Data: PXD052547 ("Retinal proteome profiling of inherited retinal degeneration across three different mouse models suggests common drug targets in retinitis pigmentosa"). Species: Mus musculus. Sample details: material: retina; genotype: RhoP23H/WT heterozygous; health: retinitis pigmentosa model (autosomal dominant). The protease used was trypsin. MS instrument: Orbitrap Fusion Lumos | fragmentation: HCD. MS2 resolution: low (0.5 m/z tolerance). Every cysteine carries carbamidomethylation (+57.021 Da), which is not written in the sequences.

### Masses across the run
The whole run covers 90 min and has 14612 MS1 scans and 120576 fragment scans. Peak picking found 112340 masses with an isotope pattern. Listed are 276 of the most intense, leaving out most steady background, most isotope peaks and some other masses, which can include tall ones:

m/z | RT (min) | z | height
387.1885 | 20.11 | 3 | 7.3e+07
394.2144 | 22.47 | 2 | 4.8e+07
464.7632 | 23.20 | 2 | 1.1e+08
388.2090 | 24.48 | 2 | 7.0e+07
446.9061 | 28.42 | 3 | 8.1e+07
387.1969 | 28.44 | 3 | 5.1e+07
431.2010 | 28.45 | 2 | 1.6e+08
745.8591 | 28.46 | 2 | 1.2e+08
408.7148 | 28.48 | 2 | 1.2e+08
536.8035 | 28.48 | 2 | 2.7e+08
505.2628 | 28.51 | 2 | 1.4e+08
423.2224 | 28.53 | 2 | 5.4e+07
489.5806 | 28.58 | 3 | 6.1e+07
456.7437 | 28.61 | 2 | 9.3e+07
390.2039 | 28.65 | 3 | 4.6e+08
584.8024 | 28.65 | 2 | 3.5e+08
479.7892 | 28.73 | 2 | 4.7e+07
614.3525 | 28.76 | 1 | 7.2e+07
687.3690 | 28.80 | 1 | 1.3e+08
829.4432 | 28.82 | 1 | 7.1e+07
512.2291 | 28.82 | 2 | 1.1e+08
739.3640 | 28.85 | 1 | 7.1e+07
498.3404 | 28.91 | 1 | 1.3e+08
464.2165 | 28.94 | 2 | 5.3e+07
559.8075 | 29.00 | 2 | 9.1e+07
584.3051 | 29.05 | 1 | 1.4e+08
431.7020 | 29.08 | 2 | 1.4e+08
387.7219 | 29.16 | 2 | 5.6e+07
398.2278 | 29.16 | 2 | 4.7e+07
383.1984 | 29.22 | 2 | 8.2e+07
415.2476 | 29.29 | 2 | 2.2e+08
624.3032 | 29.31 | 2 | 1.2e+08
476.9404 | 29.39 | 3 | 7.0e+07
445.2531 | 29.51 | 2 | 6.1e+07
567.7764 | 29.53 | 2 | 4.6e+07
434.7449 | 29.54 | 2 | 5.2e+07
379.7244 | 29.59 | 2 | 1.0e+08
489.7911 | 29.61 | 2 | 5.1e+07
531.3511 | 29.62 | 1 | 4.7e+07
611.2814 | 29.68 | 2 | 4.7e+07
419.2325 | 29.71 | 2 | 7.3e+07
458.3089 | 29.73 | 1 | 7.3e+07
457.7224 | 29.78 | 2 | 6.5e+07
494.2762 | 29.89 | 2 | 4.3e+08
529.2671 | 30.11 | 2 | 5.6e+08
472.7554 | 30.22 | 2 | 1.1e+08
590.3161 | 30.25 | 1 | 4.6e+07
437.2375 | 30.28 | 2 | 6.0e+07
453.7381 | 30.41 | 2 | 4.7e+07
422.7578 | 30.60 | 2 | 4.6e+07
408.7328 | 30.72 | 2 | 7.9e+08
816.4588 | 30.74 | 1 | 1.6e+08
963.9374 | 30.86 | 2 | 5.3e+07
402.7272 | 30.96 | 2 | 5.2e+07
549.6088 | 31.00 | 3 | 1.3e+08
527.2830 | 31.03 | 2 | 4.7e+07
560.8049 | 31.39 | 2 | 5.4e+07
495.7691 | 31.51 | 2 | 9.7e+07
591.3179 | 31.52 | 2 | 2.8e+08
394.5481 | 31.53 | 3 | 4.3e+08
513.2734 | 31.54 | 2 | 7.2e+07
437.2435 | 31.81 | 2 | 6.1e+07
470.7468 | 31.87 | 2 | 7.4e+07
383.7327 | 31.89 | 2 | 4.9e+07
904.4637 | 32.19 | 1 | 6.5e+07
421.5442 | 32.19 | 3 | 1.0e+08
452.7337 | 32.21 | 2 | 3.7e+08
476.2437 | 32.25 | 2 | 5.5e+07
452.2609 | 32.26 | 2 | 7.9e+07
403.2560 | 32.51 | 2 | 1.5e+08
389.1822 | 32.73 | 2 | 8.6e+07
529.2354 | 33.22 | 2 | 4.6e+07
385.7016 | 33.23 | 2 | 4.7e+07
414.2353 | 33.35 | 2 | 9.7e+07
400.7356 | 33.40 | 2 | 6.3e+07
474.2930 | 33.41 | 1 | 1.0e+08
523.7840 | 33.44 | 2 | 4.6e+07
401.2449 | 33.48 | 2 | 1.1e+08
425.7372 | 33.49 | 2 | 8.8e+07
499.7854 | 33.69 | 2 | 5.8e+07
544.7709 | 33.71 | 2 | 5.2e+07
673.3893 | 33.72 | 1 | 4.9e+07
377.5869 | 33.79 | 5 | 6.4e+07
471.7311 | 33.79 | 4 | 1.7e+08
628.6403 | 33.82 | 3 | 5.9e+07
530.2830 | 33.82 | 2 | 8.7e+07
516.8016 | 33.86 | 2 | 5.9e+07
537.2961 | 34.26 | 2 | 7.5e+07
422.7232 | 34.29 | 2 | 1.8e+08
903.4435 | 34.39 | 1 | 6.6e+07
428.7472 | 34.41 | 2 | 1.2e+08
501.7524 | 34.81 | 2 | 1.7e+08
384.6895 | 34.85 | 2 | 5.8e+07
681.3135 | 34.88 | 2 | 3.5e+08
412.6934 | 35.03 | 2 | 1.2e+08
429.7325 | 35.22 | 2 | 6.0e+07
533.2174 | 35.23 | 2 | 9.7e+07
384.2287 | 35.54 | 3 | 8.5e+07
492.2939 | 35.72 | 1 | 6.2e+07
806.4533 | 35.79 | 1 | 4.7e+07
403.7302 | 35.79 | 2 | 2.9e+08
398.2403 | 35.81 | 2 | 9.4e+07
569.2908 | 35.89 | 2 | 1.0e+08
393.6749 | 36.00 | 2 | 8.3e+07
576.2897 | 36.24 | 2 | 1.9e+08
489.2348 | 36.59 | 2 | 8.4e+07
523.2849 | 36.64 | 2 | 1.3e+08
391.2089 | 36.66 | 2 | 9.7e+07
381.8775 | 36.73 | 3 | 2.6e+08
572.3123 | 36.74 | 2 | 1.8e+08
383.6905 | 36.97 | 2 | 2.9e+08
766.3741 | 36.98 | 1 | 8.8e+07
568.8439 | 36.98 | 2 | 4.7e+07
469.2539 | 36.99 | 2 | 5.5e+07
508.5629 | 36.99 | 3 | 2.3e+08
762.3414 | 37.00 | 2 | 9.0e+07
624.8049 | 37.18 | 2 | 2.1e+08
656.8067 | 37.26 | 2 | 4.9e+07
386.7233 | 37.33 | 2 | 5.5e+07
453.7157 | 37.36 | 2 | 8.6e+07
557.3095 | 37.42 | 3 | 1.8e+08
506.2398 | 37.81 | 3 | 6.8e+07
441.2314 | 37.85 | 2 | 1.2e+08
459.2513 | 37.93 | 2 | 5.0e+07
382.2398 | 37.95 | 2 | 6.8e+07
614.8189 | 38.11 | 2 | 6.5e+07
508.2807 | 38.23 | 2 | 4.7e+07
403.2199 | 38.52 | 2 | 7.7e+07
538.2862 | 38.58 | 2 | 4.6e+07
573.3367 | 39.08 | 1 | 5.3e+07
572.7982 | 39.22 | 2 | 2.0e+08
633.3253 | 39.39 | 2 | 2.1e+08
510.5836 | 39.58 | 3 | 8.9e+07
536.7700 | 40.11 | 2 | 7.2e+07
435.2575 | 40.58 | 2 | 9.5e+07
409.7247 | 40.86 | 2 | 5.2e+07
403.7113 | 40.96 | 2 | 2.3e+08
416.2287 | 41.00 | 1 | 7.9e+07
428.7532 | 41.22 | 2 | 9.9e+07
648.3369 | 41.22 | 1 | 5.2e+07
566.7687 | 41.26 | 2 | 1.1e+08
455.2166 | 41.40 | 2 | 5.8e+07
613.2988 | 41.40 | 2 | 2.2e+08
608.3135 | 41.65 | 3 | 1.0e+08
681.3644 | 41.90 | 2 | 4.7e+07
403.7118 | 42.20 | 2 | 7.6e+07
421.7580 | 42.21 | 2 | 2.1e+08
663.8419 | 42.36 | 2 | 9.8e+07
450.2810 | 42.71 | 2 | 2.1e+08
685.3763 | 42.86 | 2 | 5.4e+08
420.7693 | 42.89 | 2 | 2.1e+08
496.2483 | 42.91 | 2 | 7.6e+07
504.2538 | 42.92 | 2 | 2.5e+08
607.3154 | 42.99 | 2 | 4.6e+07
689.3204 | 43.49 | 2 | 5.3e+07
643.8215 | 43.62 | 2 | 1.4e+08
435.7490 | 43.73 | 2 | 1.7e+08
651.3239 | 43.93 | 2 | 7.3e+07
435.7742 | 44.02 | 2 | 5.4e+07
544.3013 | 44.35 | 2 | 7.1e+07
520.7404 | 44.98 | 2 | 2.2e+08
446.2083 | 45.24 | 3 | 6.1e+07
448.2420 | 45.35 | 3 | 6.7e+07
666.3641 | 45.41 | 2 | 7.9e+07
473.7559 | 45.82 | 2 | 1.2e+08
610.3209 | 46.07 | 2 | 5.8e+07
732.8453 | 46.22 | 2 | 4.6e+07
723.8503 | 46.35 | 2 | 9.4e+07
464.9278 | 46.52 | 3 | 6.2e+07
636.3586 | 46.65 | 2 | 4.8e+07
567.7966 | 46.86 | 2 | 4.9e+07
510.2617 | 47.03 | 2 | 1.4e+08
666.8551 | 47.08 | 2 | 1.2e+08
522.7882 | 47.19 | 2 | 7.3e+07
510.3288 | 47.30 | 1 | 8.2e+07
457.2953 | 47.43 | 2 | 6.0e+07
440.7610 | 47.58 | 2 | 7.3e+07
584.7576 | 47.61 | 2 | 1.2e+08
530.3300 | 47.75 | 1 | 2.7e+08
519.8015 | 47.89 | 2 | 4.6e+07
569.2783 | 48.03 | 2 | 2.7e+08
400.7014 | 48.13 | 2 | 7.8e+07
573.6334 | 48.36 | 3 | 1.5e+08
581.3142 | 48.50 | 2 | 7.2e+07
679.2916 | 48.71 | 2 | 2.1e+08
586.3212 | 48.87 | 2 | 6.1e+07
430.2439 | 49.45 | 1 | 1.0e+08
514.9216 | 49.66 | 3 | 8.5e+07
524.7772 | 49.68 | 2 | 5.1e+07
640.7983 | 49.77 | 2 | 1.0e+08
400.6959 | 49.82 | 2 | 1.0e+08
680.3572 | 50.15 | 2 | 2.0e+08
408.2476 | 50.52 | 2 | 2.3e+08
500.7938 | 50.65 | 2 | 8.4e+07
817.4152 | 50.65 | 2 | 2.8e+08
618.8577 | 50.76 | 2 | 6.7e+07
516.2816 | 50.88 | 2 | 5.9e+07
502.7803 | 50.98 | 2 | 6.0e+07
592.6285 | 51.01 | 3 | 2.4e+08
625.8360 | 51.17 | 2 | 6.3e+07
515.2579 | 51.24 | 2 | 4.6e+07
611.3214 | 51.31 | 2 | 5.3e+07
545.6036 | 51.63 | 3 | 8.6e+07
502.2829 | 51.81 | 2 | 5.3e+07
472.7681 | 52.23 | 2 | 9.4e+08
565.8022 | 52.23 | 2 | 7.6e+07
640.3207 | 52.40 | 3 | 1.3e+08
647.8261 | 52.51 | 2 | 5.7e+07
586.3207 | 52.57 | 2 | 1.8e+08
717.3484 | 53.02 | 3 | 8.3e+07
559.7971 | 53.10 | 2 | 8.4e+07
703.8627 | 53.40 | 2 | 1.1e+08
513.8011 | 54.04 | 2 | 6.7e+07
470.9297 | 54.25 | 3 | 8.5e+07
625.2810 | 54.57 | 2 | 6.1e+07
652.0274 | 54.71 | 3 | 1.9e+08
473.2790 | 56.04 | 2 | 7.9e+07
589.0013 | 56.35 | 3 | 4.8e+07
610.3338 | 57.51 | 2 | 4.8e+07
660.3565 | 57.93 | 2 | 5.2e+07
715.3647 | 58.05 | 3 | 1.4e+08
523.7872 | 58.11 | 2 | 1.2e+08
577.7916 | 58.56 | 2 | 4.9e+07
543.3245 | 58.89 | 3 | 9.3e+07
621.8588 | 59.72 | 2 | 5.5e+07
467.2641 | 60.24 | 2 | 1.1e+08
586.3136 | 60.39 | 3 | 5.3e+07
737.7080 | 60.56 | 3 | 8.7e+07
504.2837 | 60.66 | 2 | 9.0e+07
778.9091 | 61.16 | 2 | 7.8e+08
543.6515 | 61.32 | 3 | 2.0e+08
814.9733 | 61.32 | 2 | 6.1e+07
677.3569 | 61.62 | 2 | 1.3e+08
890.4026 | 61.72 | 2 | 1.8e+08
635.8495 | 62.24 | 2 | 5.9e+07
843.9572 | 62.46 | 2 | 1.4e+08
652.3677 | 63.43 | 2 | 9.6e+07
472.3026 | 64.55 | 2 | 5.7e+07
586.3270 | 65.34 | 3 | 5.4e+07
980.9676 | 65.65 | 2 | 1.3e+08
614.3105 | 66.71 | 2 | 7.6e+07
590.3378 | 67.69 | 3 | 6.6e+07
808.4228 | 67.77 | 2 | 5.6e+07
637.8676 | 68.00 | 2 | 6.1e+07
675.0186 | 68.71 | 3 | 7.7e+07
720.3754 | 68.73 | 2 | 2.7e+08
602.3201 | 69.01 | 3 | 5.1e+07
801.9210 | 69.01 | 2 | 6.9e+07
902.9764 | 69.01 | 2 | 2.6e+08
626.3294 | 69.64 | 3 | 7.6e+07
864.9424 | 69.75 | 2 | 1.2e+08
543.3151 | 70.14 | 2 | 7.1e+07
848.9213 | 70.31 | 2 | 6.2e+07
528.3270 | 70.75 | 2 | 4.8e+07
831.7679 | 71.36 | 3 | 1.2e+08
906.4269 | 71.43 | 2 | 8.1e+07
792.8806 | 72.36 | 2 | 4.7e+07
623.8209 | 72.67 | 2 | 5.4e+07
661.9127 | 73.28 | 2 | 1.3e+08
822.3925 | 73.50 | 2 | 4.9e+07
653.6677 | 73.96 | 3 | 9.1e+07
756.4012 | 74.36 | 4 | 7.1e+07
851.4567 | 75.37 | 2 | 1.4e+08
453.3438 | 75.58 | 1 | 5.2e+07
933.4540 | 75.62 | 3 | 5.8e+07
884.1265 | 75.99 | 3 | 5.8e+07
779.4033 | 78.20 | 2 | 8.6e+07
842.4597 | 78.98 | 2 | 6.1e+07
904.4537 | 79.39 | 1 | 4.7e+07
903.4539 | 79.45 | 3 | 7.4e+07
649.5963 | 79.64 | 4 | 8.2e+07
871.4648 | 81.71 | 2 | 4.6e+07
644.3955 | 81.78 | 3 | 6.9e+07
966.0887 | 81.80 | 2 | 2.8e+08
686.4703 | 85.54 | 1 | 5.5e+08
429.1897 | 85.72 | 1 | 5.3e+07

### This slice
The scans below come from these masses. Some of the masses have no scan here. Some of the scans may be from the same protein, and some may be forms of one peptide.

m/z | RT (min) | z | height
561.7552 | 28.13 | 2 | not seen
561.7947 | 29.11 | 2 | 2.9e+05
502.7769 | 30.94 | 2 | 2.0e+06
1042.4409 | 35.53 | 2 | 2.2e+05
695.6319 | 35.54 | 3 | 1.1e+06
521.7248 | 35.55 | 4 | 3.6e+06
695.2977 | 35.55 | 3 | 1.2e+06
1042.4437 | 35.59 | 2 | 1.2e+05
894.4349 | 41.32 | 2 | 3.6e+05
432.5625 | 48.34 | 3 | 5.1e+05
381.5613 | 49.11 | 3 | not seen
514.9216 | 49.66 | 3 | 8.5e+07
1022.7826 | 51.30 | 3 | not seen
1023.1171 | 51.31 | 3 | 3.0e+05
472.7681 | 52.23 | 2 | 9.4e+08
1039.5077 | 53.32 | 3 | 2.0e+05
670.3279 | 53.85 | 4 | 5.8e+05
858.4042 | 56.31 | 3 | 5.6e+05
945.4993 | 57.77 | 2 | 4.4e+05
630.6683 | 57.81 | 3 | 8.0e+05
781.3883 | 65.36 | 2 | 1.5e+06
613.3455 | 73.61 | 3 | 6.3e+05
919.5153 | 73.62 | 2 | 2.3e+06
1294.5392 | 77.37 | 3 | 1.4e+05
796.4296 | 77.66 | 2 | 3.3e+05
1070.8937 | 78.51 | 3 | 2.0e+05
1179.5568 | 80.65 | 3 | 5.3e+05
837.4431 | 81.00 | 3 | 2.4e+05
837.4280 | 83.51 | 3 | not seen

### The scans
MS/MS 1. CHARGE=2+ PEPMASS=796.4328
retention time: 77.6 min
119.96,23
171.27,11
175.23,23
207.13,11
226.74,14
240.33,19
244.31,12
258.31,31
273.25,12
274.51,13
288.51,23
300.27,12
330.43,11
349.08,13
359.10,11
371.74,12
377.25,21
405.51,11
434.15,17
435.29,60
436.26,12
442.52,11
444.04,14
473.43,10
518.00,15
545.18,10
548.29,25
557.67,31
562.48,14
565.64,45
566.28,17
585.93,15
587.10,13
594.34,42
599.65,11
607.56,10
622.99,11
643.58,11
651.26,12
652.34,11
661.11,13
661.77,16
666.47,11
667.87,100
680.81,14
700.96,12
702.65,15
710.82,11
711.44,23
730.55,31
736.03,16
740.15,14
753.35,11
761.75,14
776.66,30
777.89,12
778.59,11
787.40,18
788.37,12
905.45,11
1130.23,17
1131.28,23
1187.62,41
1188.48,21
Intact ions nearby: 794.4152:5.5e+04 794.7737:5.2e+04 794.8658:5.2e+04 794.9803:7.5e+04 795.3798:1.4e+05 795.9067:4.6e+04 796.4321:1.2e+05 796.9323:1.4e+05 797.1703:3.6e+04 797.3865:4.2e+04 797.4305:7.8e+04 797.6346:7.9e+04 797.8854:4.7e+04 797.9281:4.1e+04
Interpretation: IGSFGPQEDLLFLR
Confidence in the match: secure
Peaks accounted for: 171.27 b2; 175.23 y1; 240.33 b3-H2O; 258.31 b3; 288.51 y2; 377.25 a4; 405.51 b4; 435.29 y3; 436.26 y3 13C; 548.29 y4; 594.34 y10++; 643.58 y5-H2O; 661.77 y5; 667.87 y11++; 711.44 y12++; 740.15 y13++; 776.66 y6; 787.40 precursor-H2O++; 905.45 y7; 1187.62 y10; 1188.48 y10 13C

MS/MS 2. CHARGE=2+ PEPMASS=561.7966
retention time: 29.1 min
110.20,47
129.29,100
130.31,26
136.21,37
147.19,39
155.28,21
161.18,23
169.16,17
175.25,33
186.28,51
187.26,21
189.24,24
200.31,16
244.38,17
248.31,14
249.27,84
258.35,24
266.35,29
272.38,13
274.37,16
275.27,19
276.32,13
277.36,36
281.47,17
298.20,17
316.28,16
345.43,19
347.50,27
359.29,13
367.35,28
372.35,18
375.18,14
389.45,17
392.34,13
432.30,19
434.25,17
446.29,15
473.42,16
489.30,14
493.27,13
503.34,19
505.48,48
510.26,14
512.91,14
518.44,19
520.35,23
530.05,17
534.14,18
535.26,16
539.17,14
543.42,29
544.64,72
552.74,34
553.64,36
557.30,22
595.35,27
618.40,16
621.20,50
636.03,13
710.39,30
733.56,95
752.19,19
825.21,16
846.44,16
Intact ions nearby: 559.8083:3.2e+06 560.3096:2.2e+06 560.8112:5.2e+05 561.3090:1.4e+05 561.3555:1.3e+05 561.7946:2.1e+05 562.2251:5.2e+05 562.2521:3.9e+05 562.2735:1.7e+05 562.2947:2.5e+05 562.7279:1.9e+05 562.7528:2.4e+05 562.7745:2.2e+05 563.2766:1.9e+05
Interpretation: IYIDDNNKK
Confidence in the match: probable
Peaks accounted for: 129.29 y1-H2O; 136.21 Imm-Y; 147.19 y1; 249.27 a2; 258.35 y2-NH3; 275.27 y2; 277.36 b2; 367.35 y6++; 372.35 b3-H2O or y3-NH3; 389.45 y3; 503.34 y4; 505.48 b4; 552.74 precursor-H2O++; 618.40 y5; 733.56 y6; 846.44 y7

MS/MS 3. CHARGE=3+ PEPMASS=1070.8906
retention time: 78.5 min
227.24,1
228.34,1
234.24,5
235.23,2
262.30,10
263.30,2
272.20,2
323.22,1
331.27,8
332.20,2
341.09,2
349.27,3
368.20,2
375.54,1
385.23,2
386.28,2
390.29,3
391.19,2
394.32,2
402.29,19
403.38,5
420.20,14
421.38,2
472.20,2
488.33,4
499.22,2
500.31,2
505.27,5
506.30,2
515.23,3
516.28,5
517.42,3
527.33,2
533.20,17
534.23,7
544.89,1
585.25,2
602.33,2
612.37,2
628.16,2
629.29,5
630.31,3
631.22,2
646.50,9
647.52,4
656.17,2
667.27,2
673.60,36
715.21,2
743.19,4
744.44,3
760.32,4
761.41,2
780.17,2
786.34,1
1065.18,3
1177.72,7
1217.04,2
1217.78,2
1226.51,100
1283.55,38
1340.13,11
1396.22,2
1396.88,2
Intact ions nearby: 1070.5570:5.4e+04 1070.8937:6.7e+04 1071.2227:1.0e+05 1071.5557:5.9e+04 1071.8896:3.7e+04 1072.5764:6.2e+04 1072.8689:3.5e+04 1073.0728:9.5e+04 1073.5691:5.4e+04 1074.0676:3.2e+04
Interpretation: NFSAIINPPQ[+0.9840]ACILAIGASEDKLIPADNEK
Confidence in the match: outside chance
Alternative assignments: NFSAIIN[+0.9840]PPQACILAIGASEDKLIPADNEK - outside chance
The doubt is over which residue is modified.
Peaks accounted for (first sequence): 234.24 a2; 262.30 b2; 331.27 b3-H2O; 349.27 b3; 390.29 y3; 402.29 b4-H2O; 403.38 b4-H2O 13C; 420.20 b4; 421.38 b4 13C; 488.33 y4-NH3; 505.27 y4; 506.30 y4 13C; 515.23 b5-H2O; 516.28 b5-NH3; 533.20 b5; 534.23 b5 13C; 646.50 b6; 647.52 b6 13C; 673.60 y6; 760.32 b7; 761.41 b7 13C; 1177.72 y22++; 1226.51 y23++; 1283.55 y24++; 1340.13 y25++

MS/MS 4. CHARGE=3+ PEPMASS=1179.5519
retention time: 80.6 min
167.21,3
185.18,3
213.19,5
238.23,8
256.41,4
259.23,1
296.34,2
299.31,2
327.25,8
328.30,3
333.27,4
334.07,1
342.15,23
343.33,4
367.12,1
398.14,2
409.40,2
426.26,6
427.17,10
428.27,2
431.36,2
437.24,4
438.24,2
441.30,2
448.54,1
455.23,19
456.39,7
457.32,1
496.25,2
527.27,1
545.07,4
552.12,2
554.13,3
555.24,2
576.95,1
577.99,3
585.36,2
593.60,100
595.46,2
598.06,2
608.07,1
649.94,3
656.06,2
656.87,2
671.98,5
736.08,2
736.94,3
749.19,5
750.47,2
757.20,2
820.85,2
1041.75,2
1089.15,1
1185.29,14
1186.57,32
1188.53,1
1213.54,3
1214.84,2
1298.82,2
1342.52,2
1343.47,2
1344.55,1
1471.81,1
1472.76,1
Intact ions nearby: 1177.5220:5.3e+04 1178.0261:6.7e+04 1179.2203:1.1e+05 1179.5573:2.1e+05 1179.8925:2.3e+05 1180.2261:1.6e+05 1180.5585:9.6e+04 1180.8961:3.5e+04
Interpretation: LGLGIDEDEVTAEEPSAAVPDEIPPLEGDEDASR[+0.9840]
Confidence in the match: outside chance
Alternative assignments: LGLGIDEDEVTAEEPSAAVPDEIPPLEGDEDASR picked at isotope +1 - outside chance
Either deamidation, or the instrument picked a heavier isotope.
Peaks accounted for (first sequence): 426.26 a5; 545.07 y10++; 593.60 y11++; 750.47 y7; 1186.57 y11; 1213.54 b12

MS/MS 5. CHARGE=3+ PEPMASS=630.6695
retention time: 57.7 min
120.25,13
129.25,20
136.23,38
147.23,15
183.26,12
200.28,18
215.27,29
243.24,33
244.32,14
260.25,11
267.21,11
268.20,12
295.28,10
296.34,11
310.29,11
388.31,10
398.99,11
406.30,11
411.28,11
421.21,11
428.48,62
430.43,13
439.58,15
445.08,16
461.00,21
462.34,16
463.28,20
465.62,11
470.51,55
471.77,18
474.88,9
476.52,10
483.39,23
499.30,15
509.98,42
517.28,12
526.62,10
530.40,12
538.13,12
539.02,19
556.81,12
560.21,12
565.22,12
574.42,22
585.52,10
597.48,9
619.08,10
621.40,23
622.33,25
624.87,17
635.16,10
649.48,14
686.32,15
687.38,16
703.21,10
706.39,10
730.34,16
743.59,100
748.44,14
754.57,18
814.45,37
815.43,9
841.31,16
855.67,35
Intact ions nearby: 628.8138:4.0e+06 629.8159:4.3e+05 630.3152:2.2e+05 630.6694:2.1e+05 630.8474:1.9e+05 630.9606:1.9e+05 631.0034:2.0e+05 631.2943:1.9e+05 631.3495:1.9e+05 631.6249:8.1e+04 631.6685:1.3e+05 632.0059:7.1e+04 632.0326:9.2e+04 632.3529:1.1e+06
Interpretation: EIKDYVEAQAGTDPLLK
Confidence in the match: secure
Peaks accounted for: 129.25 y1-H2O; 136.23 Imm-Y; 147.23 y1; 215.27 a2; 243.24 b2; 260.25 y2; 439.58 b7++; 470.51 y4; 474.88 b8++; 539.02 b9++; 574.42 b10++; 585.52 y5; 621.40 y12++ or a5; 649.48 b5; 686.32 y6; 703.21 y13++; 743.59 y7; 748.44 b6; 814.45 y8; 815.43 y8 13C

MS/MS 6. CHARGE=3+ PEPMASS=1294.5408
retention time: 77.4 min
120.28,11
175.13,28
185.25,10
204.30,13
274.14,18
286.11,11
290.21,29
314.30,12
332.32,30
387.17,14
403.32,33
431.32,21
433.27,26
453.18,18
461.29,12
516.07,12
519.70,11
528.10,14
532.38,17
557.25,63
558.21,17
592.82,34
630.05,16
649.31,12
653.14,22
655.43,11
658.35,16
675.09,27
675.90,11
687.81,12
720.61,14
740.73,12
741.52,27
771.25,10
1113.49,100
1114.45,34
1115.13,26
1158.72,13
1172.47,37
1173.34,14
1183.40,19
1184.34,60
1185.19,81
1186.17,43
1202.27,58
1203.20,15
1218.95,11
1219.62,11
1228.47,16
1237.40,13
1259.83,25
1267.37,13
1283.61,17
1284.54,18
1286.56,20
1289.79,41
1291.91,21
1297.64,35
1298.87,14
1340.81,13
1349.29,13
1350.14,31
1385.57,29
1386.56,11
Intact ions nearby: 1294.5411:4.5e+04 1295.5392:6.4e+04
Interpretation: TSDSFDKFDFCEPSFVTGNCLEIAPDCCQYDR picked at isotope +1
Confidence in the match: uncertain
Alternative assignments: TSDSFDKFDFCEPSFVTGN[+0.9840]CLEIAPDCCQYDR - outside chance
Either deamidation, or the instrument picked a heavier isotope.
Peaks accounted for (first sequence): 120.28 Imm-F; 175.13 y1; 286.11 b3-H2O; 290.21 y2; 453.18 y3; 557.25 y8++; 592.82 y9++; 649.31 y10++; 653.14 b6; 741.52 y5; 1113.49 y8; 1114.45 y8 13C; 1172.47 b10-H2O; 1173.34 b10-H2O 13C; 1184.34 y9; 1228.47 b21++; 1283.61 b22-H2O++; 1297.64 y10; 1349.29 b23++

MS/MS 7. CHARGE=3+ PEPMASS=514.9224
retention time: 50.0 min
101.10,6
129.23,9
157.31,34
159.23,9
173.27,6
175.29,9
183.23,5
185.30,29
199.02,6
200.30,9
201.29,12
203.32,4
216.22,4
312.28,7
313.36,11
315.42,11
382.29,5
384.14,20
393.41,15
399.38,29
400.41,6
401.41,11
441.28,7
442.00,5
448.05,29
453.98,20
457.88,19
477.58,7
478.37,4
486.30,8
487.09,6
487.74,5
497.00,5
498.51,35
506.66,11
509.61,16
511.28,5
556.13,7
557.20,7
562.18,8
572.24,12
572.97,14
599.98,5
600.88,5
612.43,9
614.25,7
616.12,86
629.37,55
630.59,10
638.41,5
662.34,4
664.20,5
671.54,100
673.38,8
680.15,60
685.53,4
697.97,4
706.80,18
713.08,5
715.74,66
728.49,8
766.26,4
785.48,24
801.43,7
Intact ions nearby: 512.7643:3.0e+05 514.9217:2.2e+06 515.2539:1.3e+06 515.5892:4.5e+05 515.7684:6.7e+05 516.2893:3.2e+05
Interpretation: SSEPLDVGSRNPER
Confidence in the match: uncertain
Peaks accounted for: 157.31 y1-H2O or b2-H2O; 175.29 y1; 201.29 y3++ or b4++; 315.42 b6++; 393.41 b8++; 399.38 y7-H2O++; 401.41 y3; 457.88 y8++; 572.24 y10++ or b11++; 629.37 b6; 671.54 y5; 728.49 b7 or y13++; 785.48 b8

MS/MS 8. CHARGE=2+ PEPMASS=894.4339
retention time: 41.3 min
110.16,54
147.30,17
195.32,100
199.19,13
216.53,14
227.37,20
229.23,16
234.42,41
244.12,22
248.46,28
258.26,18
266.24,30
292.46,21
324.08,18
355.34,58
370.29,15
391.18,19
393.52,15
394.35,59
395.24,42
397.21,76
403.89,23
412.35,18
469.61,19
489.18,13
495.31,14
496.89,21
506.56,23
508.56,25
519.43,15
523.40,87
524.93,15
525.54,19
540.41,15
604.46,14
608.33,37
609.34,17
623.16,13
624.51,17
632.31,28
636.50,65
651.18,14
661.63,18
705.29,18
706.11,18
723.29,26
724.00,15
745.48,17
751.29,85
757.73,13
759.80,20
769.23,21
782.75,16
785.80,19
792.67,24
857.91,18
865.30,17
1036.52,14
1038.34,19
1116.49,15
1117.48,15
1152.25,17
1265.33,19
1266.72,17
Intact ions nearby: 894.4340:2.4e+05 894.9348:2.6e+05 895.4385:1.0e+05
Interpretation: HGAGAEISTVNPEQYSK
Confidence in the match: secure
Peaks accounted for: 147.30 y1; 195.32 b2; 234.42 y2; 266.24 b3; 394.35 b5; 397.21 y3; 495.31 a6; 523.40 b6; 525.54 y4; 636.50 b7; 723.29 b8; 751.29 y6

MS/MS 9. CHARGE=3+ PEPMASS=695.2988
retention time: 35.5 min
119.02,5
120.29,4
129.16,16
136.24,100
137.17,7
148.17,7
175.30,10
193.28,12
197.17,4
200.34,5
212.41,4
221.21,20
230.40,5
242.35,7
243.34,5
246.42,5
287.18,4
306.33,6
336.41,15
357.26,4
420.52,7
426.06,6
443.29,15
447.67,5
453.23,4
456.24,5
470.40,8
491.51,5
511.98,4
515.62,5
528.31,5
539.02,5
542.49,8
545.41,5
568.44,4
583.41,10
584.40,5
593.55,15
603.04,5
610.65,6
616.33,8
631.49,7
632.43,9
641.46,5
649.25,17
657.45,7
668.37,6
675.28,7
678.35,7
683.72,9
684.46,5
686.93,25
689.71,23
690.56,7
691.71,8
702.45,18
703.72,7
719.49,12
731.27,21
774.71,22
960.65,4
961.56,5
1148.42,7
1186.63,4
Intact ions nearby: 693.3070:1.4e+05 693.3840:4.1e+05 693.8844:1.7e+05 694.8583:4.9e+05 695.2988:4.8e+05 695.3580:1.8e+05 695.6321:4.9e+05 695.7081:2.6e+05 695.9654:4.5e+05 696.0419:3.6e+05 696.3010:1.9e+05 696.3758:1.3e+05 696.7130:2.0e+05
Interpretation: YGDGGSSFQSTTGHCVHMR
Confidence in the match: secure
Peaks accounted for: 120.29 Imm-F; 136.24 Imm-Y; 175.30 y1; 193.28 a2; 221.21 b2; 306.33 y2; 336.41 b3; 420.52 y6++; 443.29 y3; 542.49 y4; 593.55 y10++; 657.45 y11++; 684.46 y5-H2O; 689.71 precursor-H2O+++; 702.45 y5; 731.27 y12++; 774.71 y13++

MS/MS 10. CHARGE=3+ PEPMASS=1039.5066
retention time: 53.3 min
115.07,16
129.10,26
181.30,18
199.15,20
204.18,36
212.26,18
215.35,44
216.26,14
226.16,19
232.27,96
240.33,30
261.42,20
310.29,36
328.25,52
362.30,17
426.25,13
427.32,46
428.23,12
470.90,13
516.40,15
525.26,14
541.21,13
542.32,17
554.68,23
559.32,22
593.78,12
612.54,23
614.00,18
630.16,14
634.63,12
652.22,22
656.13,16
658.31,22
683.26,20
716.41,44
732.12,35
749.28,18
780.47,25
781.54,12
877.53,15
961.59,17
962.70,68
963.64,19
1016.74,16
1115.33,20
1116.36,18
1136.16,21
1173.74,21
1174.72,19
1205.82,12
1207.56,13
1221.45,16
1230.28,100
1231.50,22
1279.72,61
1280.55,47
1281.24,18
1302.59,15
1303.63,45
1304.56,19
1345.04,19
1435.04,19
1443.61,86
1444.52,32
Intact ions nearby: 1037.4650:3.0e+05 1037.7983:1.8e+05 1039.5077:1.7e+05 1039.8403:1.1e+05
Interpretation: ACPTEVNDNLNQTVEKPN[+0.9840]ITPPASYTNK
Confidence in the match: uncertain
Alternative assignments: ACPTEVN[+0.9840]DNLNQTVEKPNITPPASYTNK - outside chance; ACPTEVNDNLN[+0.9840]QTVEKPNITPPASYTNK - outside chance; ACPTEVNDNLNQ[+0.9840]TVEKPNITPPASYTNK - outside chance
The doubt is over which residue is modified.
Peaks accounted for (first sequence): 129.10 y1-H2O; 204.18 a2; 232.27 b2; 261.42 y2; 362.30 y3; 525.26 y4; 541.21 b5-H2O; 559.32 b5; 612.54 y5; 658.31 b6; 683.26 y6; 716.41 y13++; 780.47 y7; 781.54 y7 13C; 877.53 y8; 961.59 y9-NH3; 962.70 y26+++; 1230.28 y22++; 1279.72 y23++; 1303.63 y12; 1304.56 y12 13C; 1443.61 y26++

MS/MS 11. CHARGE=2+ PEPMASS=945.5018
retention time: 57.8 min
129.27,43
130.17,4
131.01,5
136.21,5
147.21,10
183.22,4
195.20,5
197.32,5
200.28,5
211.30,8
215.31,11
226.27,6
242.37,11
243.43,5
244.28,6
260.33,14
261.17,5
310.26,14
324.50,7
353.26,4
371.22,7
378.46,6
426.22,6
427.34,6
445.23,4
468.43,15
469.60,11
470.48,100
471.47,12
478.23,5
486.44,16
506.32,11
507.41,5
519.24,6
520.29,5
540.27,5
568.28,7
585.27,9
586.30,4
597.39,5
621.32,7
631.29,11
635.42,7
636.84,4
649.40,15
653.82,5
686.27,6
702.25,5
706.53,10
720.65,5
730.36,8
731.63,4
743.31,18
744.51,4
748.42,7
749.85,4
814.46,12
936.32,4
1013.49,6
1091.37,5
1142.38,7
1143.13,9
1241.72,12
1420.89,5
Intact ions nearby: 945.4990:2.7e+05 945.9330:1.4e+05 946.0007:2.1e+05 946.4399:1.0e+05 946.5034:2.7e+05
The same neutral mass as scan 5, at another charge and at about the same time. Shared peaks include scan 5's b6, y1, y2, y4, y5, y6, y7 and y8.
Interpretation: EIKDYVEAQAGTDPLLK
Confidence in the match: secure
Peaks accounted for: 129.27 y1-H2O; 136.21 Imm-Y; 147.21 y1; 215.31 a2; 242.37 y2-H2O; 260.33 y2; 353.26 b3-H2O; 371.22 b3; 468.43 b4-H2O; 470.48 y4; 471.47 y4 13C; 486.44 b4; 568.28 y5-NH3; 585.27 y5; 586.30 y5 13C; 631.29 b5-H2O; 649.40 b5; 686.27 y6; 730.36 b6-H2O; 743.31 y7; 744.51 y7 13C; 748.42 b6; 814.46 y8; 1013.49 y10; 1241.72 y12; 1420.89 b13

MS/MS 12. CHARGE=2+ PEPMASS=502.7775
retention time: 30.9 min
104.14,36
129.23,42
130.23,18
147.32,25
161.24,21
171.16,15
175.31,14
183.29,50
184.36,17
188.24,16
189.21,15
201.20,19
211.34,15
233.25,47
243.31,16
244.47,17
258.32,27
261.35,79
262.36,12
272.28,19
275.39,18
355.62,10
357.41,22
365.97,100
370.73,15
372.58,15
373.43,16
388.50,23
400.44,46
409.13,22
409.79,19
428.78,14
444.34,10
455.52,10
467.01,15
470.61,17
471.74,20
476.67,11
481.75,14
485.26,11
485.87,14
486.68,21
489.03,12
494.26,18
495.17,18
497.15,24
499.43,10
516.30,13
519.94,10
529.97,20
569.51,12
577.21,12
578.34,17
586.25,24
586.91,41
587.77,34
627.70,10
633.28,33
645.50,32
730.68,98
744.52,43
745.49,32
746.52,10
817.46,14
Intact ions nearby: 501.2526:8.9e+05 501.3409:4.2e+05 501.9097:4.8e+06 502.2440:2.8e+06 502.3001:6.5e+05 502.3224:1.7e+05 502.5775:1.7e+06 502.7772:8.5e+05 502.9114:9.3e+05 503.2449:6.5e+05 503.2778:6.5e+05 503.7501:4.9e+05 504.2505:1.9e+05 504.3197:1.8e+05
Interpretation: MEVEQLKK
Confidence in the match: secure
Peaks accounted for: 129.23 y1-H2O; 147.32 y1; 233.25 a2; 243.31 b2-H2O; 258.32 y2-NH3; 261.35 b2; 275.39 y2; 388.50 y3; 494.26 precursor-H2O++; 645.50 y5; 730.68 b6; 744.52 y6

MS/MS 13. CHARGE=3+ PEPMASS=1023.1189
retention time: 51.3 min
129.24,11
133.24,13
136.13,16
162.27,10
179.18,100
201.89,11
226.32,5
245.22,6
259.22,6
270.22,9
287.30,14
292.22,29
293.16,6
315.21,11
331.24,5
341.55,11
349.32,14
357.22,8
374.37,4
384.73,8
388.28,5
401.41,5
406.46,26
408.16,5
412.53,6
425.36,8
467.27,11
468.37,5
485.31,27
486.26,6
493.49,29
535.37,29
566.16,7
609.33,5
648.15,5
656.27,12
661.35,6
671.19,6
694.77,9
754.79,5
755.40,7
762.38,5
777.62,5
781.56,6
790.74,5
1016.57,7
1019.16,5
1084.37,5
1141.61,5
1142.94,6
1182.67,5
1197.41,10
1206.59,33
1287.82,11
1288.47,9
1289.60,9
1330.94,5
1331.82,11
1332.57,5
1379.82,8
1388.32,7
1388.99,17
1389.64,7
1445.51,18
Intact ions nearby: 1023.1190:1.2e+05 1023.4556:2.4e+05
Interpretation: KSPATPQAKPDGAAGMAAEEEEDEYSGGLC picked at isotope +1
Confidence in the match: favoured
Peaks accounted for: 136.13 Imm-Y; 179.18 y1; 292.22 y2; 331.24 y3-H2O; 349.32 y3; 388.28 y4-H2O; 406.46 y4; 467.27 b5-H2O; 485.31 b5; 486.26 b5 13C; 493.49 y5; 656.27 y6; 781.56 b8; 790.74 b17++; 1084.37 b22++; 1141.61 b23++; 1197.41 b24-H2O++; 1287.82 b25++ or y11; 1388.32 b28++

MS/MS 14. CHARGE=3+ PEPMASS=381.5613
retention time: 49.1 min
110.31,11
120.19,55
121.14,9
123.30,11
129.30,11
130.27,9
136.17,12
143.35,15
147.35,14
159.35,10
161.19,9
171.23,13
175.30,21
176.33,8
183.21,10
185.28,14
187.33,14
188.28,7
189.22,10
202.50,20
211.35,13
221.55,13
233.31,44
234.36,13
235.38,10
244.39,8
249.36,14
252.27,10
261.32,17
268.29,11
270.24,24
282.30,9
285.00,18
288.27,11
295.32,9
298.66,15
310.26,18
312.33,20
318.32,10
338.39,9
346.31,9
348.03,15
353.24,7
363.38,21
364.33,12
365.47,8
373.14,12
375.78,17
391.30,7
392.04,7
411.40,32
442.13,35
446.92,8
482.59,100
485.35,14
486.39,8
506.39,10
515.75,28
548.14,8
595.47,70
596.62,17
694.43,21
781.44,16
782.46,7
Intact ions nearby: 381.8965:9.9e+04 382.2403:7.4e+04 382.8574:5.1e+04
Interpretation: LFTSVIAVHR
Confidence in the match: secure
Peaks accounted for: 110.31 Imm-H; 120.19 Imm-F; 175.30 y1; 233.31 a2; 261.32 b2; 295.32 y2-NH3 or y8+++; 312.33 y2; 348.03 y6++; 375.78 precursor-H2O+++; 391.30 y7++; 411.40 y3; 442.13 y8++; 482.59 y4; 595.47 y5; 596.62 y5 13C

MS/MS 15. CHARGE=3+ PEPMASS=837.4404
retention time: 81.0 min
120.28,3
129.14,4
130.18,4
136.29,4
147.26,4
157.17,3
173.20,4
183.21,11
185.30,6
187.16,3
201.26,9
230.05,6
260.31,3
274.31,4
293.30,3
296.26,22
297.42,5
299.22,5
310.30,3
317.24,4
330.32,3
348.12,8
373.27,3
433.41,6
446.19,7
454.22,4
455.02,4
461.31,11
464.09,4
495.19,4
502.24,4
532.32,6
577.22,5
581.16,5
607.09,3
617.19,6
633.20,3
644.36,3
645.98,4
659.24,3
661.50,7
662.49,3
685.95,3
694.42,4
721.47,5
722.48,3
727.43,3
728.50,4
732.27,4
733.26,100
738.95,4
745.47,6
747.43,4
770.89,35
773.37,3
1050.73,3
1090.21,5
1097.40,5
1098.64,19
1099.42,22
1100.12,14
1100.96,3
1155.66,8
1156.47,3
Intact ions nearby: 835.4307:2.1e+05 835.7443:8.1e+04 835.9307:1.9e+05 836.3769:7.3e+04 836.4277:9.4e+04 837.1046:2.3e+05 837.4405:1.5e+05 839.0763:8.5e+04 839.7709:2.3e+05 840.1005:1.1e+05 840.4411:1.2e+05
Interpretation: VTLPSYLANGGDGFQMIKDELLK picked at isotope +1
Confidence in the match: favoured
Alternative assignments: VTLPSYLAN[+0.9840]GGDGFQMIKDELLK - outside chance
Peaks accounted for (first sequence): 120.28 Imm-F; 129.14 y1-H2O; 130.18 y1-NH3; 147.26 y1; 173.20 a2; 183.21 b2-H2O; 201.26 b2; 260.31 y2; 296.26 b3-H2O; 502.24 y4; 728.50 y6-NH3; 745.47 y6; 747.43 y13++; 770.89 y21+++; 1098.64 y20++

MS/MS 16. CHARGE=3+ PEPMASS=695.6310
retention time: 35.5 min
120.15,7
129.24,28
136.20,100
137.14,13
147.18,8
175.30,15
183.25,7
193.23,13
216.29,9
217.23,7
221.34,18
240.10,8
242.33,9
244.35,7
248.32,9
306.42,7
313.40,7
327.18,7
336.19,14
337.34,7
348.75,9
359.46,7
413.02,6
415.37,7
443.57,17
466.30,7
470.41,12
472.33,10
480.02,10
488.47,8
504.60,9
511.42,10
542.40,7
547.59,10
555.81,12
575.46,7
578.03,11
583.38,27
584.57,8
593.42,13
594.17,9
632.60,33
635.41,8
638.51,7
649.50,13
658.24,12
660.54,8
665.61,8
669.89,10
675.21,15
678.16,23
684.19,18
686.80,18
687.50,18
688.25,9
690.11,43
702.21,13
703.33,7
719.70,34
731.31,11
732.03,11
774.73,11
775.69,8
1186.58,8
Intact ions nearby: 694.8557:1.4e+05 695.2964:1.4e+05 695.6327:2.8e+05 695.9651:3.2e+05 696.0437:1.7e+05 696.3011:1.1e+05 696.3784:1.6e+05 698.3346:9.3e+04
Interpretation: YGDGGSSFQSTTGHCVHMR picked at isotope +1
Confidence in the match: favoured
Alternative assignments: YGDGGSSFQ[+0.9840]STTGHCVHMR - outside chance
Either deamidation, or the instrument picked a heavier isotope.
Peaks accounted for (first sequence): 120.15 Imm-F; 136.20 Imm-Y; 175.30 y1; 193.23 a2; 221.34 b2; 306.42 y2; 336.19 b3; 443.57 y3; 542.40 y4; 593.42 y10++; 731.31 y12++; 774.73 y13++

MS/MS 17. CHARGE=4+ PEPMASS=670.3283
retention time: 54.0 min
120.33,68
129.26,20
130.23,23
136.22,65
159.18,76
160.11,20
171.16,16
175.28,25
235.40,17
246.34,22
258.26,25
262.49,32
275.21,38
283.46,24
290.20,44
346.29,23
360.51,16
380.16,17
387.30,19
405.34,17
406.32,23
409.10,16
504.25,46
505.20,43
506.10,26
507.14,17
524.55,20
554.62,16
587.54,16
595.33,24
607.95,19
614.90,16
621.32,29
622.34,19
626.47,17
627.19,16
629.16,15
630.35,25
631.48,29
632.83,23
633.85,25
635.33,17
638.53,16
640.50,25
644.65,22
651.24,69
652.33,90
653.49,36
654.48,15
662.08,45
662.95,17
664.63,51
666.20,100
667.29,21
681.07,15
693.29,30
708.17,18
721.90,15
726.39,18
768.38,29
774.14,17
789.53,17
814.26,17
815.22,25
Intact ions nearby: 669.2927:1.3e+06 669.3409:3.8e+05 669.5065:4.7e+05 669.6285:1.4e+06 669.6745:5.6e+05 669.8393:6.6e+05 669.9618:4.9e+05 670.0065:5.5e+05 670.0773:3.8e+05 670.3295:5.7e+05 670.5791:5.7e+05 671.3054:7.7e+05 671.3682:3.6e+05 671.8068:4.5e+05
Interpretation: none found

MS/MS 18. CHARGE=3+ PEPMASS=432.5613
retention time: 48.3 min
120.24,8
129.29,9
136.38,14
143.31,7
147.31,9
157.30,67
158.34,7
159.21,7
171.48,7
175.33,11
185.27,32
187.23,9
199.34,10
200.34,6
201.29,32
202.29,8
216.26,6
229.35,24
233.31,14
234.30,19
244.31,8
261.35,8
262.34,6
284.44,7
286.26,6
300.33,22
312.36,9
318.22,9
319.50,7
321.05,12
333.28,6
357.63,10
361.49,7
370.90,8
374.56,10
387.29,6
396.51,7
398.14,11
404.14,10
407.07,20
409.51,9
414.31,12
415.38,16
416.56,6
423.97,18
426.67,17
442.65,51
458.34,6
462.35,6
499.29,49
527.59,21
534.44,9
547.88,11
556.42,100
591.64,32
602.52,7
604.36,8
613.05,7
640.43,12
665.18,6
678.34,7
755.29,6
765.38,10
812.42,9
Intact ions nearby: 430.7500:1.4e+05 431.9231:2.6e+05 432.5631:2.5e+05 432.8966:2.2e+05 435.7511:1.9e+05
Interpretation: ALDLAGDLTNHR
Confidence in the match: secure
Peaks accounted for: 157.30 a2 or y1-H2O; 175.33 y1; 185.27 b2; 300.33 b3; 312.36 y2; 321.05 y5++; 407.07 y7++; 442.65 y8++; 527.59 y4; 556.42 y10++; 613.05 y11++; 640.43 y5; 812.42 y7

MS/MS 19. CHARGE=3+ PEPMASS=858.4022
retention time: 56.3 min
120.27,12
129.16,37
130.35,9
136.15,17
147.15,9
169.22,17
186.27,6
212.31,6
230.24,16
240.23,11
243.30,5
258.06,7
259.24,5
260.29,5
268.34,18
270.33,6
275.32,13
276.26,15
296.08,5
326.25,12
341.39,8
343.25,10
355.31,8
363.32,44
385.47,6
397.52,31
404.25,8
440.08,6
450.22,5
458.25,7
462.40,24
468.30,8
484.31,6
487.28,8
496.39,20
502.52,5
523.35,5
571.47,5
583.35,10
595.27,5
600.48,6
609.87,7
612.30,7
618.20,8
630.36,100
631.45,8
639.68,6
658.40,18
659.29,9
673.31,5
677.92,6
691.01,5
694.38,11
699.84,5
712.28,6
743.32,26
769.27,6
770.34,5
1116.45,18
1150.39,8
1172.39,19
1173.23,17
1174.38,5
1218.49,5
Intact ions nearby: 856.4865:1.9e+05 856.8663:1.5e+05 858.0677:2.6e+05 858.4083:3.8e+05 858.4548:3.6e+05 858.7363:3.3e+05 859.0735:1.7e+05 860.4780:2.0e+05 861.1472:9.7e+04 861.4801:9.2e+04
Interpretation: TKIDCDNLEQYFMQQGGGPDKK picked at isotope +1
Confidence in the match: uncertain
Alternative assignments: TKIDCDNLEQ[+0.9840]YFMQQGGGPDKK - outside chance; TKIDCDN[+0.9840]LEQYFMQQGGGPDKK - outside chance
Peaks accounted for (first sequence): 120.27 Imm-F; 129.16 y1-H2O; 136.15 Imm-Y; 147.15 y1; 230.24 b2; 275.32 y2; 326.25 b3-NH3; 343.25 b3; 458.25 b4; 487.28 y4; 523.35 y10++; 583.35 y6-H2O; 618.20 b5; 658.40 y7; 659.29 y7 13C; 691.01 b11++; 1172.39 y20++

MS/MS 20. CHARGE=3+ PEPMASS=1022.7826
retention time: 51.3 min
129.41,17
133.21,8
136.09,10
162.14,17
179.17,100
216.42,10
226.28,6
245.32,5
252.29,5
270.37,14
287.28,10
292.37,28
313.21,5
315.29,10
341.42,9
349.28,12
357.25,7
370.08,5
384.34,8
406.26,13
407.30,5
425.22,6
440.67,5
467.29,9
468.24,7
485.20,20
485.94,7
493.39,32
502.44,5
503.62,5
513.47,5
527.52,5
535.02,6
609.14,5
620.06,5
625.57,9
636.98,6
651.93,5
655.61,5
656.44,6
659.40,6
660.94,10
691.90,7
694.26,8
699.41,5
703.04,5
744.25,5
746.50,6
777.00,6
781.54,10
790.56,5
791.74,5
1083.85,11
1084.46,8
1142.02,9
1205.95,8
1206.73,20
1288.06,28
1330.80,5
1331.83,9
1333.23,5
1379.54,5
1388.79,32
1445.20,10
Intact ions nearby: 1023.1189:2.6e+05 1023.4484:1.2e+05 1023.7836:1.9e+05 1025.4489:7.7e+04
Interpretation: KSPATPQAKPDGAAGMAAEEEEDEYSGGLC
Confidence in the match: secure
Peaks accounted for: 136.09 Imm-Y; 179.17 y1; 216.42 b2; 292.37 y2; 313.21 b3; 349.28 y3; 384.34 b4; 406.26 y4; 407.30 y4 13C; 467.29 b5-H2O; 485.20 b5; 493.39 y5; 625.57 b13++; 656.44 y6; 660.94 b14++; 781.54 b8; 790.56 b17++; 1205.95 b24++; 1288.06 b25++; 1333.23 y26-H2O++

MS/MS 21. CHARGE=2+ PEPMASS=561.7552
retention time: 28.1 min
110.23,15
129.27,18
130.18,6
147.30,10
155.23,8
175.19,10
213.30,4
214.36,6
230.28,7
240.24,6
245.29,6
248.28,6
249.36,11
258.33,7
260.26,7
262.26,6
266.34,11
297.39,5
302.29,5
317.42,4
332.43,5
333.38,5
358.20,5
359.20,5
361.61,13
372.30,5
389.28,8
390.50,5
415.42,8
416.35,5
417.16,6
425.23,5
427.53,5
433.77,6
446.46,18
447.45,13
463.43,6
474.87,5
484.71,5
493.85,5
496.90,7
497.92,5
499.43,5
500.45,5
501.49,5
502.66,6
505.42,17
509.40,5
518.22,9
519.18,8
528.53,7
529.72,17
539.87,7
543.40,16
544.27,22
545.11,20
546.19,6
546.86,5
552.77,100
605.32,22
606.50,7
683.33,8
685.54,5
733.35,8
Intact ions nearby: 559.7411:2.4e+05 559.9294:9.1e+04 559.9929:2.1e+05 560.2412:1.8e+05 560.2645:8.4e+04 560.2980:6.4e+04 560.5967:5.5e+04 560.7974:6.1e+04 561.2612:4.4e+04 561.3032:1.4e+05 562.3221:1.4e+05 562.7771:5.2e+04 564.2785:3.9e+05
Interpretation: EEMESAEGLK
Confidence in the match: probable
Alternative assignments: QEMQSAGSQR picked at isotope +1 - outside chance
Another sequence also explains some of the peaks.
Peaks accounted for (first sequence): 129.27 y1-H2O; 147.30 y1; 260.26 y2; 317.42 y3; 372.30 b3-H2O; 446.46 y4; 499.43 y5-H2O; 552.77 precursor-H2O++

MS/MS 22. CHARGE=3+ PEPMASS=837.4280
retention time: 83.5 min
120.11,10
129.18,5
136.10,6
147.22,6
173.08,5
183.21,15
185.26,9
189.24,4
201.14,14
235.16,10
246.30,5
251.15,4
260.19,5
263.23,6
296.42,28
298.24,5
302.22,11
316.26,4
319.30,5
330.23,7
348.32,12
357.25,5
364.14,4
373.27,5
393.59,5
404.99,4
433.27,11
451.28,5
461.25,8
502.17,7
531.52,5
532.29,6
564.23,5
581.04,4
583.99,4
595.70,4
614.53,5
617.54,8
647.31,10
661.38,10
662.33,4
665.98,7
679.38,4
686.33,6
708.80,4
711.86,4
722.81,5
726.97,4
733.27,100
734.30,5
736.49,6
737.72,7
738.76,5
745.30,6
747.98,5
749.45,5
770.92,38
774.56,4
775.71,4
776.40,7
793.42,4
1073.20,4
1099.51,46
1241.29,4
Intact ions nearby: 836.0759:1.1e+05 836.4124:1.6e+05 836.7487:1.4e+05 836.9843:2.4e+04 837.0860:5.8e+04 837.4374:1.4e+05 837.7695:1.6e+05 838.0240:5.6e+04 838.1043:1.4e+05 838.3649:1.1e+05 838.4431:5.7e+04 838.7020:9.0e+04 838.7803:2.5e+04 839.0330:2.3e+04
Interpretation: VTLPSYLANGGDGFQ[+0.9840]MIKDELLK
Confidence in the match: uncertain
Alternative assignments: VTLPSYLAN[+0.9840]GGDGFQMIKDELLK - outside chance
The doubt is over which residue is modified.
Peaks accounted for (first sequence): 120.11 Imm-F; 129.18 y1-H2O; 136.10 Imm-Y; 147.22 y1; 173.08 a2; 183.21 b2-H2O; 201.14 b2; 260.19 y2; 617.54 y5 or y17+++; 661.38 b6; 662.33 b6 13C; 733.27 y20+++; 747.98 y13++; 770.92 y21+++; 774.56 b7; 776.40 y14++; 1099.51 y20++

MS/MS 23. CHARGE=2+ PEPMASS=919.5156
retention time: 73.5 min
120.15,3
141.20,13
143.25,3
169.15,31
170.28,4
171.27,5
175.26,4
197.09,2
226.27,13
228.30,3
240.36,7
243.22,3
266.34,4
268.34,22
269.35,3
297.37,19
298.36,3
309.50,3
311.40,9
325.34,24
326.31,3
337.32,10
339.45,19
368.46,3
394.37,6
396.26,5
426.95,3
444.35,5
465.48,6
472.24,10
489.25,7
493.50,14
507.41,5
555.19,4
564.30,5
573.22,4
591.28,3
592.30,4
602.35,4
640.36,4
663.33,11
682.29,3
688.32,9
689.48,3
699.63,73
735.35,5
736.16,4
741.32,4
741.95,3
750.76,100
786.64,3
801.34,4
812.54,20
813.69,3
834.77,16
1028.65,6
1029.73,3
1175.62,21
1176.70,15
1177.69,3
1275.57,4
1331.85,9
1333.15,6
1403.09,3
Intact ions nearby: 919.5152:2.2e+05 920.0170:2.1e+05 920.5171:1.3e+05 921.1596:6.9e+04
Interpretation: VAPAPAGVFTDIPISNIR
Confidence in the match: secure
Peaks accounted for: 120.15 Imm-F; 143.25 a2; 171.27 b2; 175.26 y1; 240.36 a3; 268.34 b3; 311.40 a4; 339.45 b4; 472.24 y4-NH3; 507.41 b6; 564.30 b7; 602.35 y5; 663.33 b8; 699.63 y6; 750.76 y14++; 812.54 y7; 813.69 y7 13C; 834.77 y16++; 1028.65 y9; 1029.73 y9 13C; 1175.62 y10; 1176.70 y10 13C; 1331.85 y12 or b14-H2O

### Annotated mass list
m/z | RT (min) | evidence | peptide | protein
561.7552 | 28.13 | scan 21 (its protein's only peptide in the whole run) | EEMESAEGLK | Otof (rests on one peptide)
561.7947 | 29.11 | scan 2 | IYIDDNNKK | Pip4k2a
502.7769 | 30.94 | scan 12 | MEVEQLKK | Gngt2
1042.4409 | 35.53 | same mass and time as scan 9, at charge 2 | YGDGGSSFQSTTGHCVHMR | Hnrnph2
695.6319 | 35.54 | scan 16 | YGDGGSSFQSTTGHCVHMR picked at isotope +1 (uncertain) | Hnrnph2
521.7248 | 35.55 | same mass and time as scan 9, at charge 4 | YGDGGSSFQSTTGHCVHMR | Hnrnph2
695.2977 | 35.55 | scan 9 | YGDGGSSFQSTTGHCVHMR | Hnrnph2
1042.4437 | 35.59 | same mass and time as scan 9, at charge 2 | YGDGGSSFQSTTGHCVHMR | Hnrnph2
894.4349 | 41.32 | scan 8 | HGAGAEISTVNPEQYSK | Pip4k2a (or a close relative)
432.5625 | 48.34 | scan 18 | ALDLAGDLTNHR | Mdm1
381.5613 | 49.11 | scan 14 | LFTSVIAVHR | Bbs5
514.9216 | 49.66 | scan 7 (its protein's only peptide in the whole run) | SSEPLDVGSRNPER (only a guess) | Synj2, if the peptide is right (rests on one peptide)
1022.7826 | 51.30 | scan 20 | KSPATPQAKPDGAAGMAAEEEEDEYSGGLC | Napg
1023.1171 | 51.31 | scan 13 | KSPATPQAKPDGAAGMAAEEEEDEYSGGLC picked at isotope +1 (uncertain) | Napg, if the peptide is right
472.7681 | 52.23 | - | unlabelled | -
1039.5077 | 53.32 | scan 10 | ACPTEVNDNLNQTVEKPN[+0.9840]ITPPASYTNK (uncertain) | Tdrd7, if the peptide is right
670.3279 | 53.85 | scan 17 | unlabelled | -
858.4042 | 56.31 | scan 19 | TKIDCDNLEQYFMQQGGGPDKK picked at isotope +1 (modification uncertain) | Ddx1
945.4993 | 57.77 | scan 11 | EIKDYVEAQAGTDPLLK | Gngt2
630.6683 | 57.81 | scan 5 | EIKDYVEAQAGTDPLLK | Gngt2
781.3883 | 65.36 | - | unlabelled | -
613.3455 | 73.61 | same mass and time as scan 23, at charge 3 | VAPAPAGVFTDIPISNIR | Dlat
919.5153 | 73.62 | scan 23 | VAPAPAGVFTDIPISNIR | Dlat
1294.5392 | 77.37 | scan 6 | TSDSFDKFDFCEPSFVTGNCLEIAPDCCQYDR picked at isotope +1 (uncertain) | Pcmtd2
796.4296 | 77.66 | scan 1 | IGSFGPQEDLLFLR | Acaca
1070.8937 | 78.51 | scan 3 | NFSAIINPPQ[+0.9840]ACILAIGASEDKLIPADNEK (only a guess) | Dlat, if the peptide is right
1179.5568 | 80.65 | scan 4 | LGLGIDEDEVTAEEPSAAVPDEIPPLEGDEDASR[+0.9840] (only a guess) | Hsp90ab1, if the peptide is right
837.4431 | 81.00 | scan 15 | VTLPSYLANGGDGFQMIKDELLK picked at isotope +1 (modification uncertain) | Nt5e
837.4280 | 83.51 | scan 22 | VTLPSYLANGGDGFQ[+0.9840]MIKDELLK (site uncertain) | Nt5e

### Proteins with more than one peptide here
- Scans 2 and 8: 2 peptides of Phosphatidylinositol 5-phosphate 4-kinase type-2 alpha (Pip4k2a, O70172). These scans cover residues 245-253 and 379-395 of its 405 residues. 1 of the peptides could also come from a close relative.
- Scans 5, 11 and 12: 2 peptides of Guanine nucleotide-binding protein G(I)/G(S)/G(O) subunit gamma-T2 (Gngt2, Q61017). These scans cover residues 13-20 and 35-51 of its 69 residues.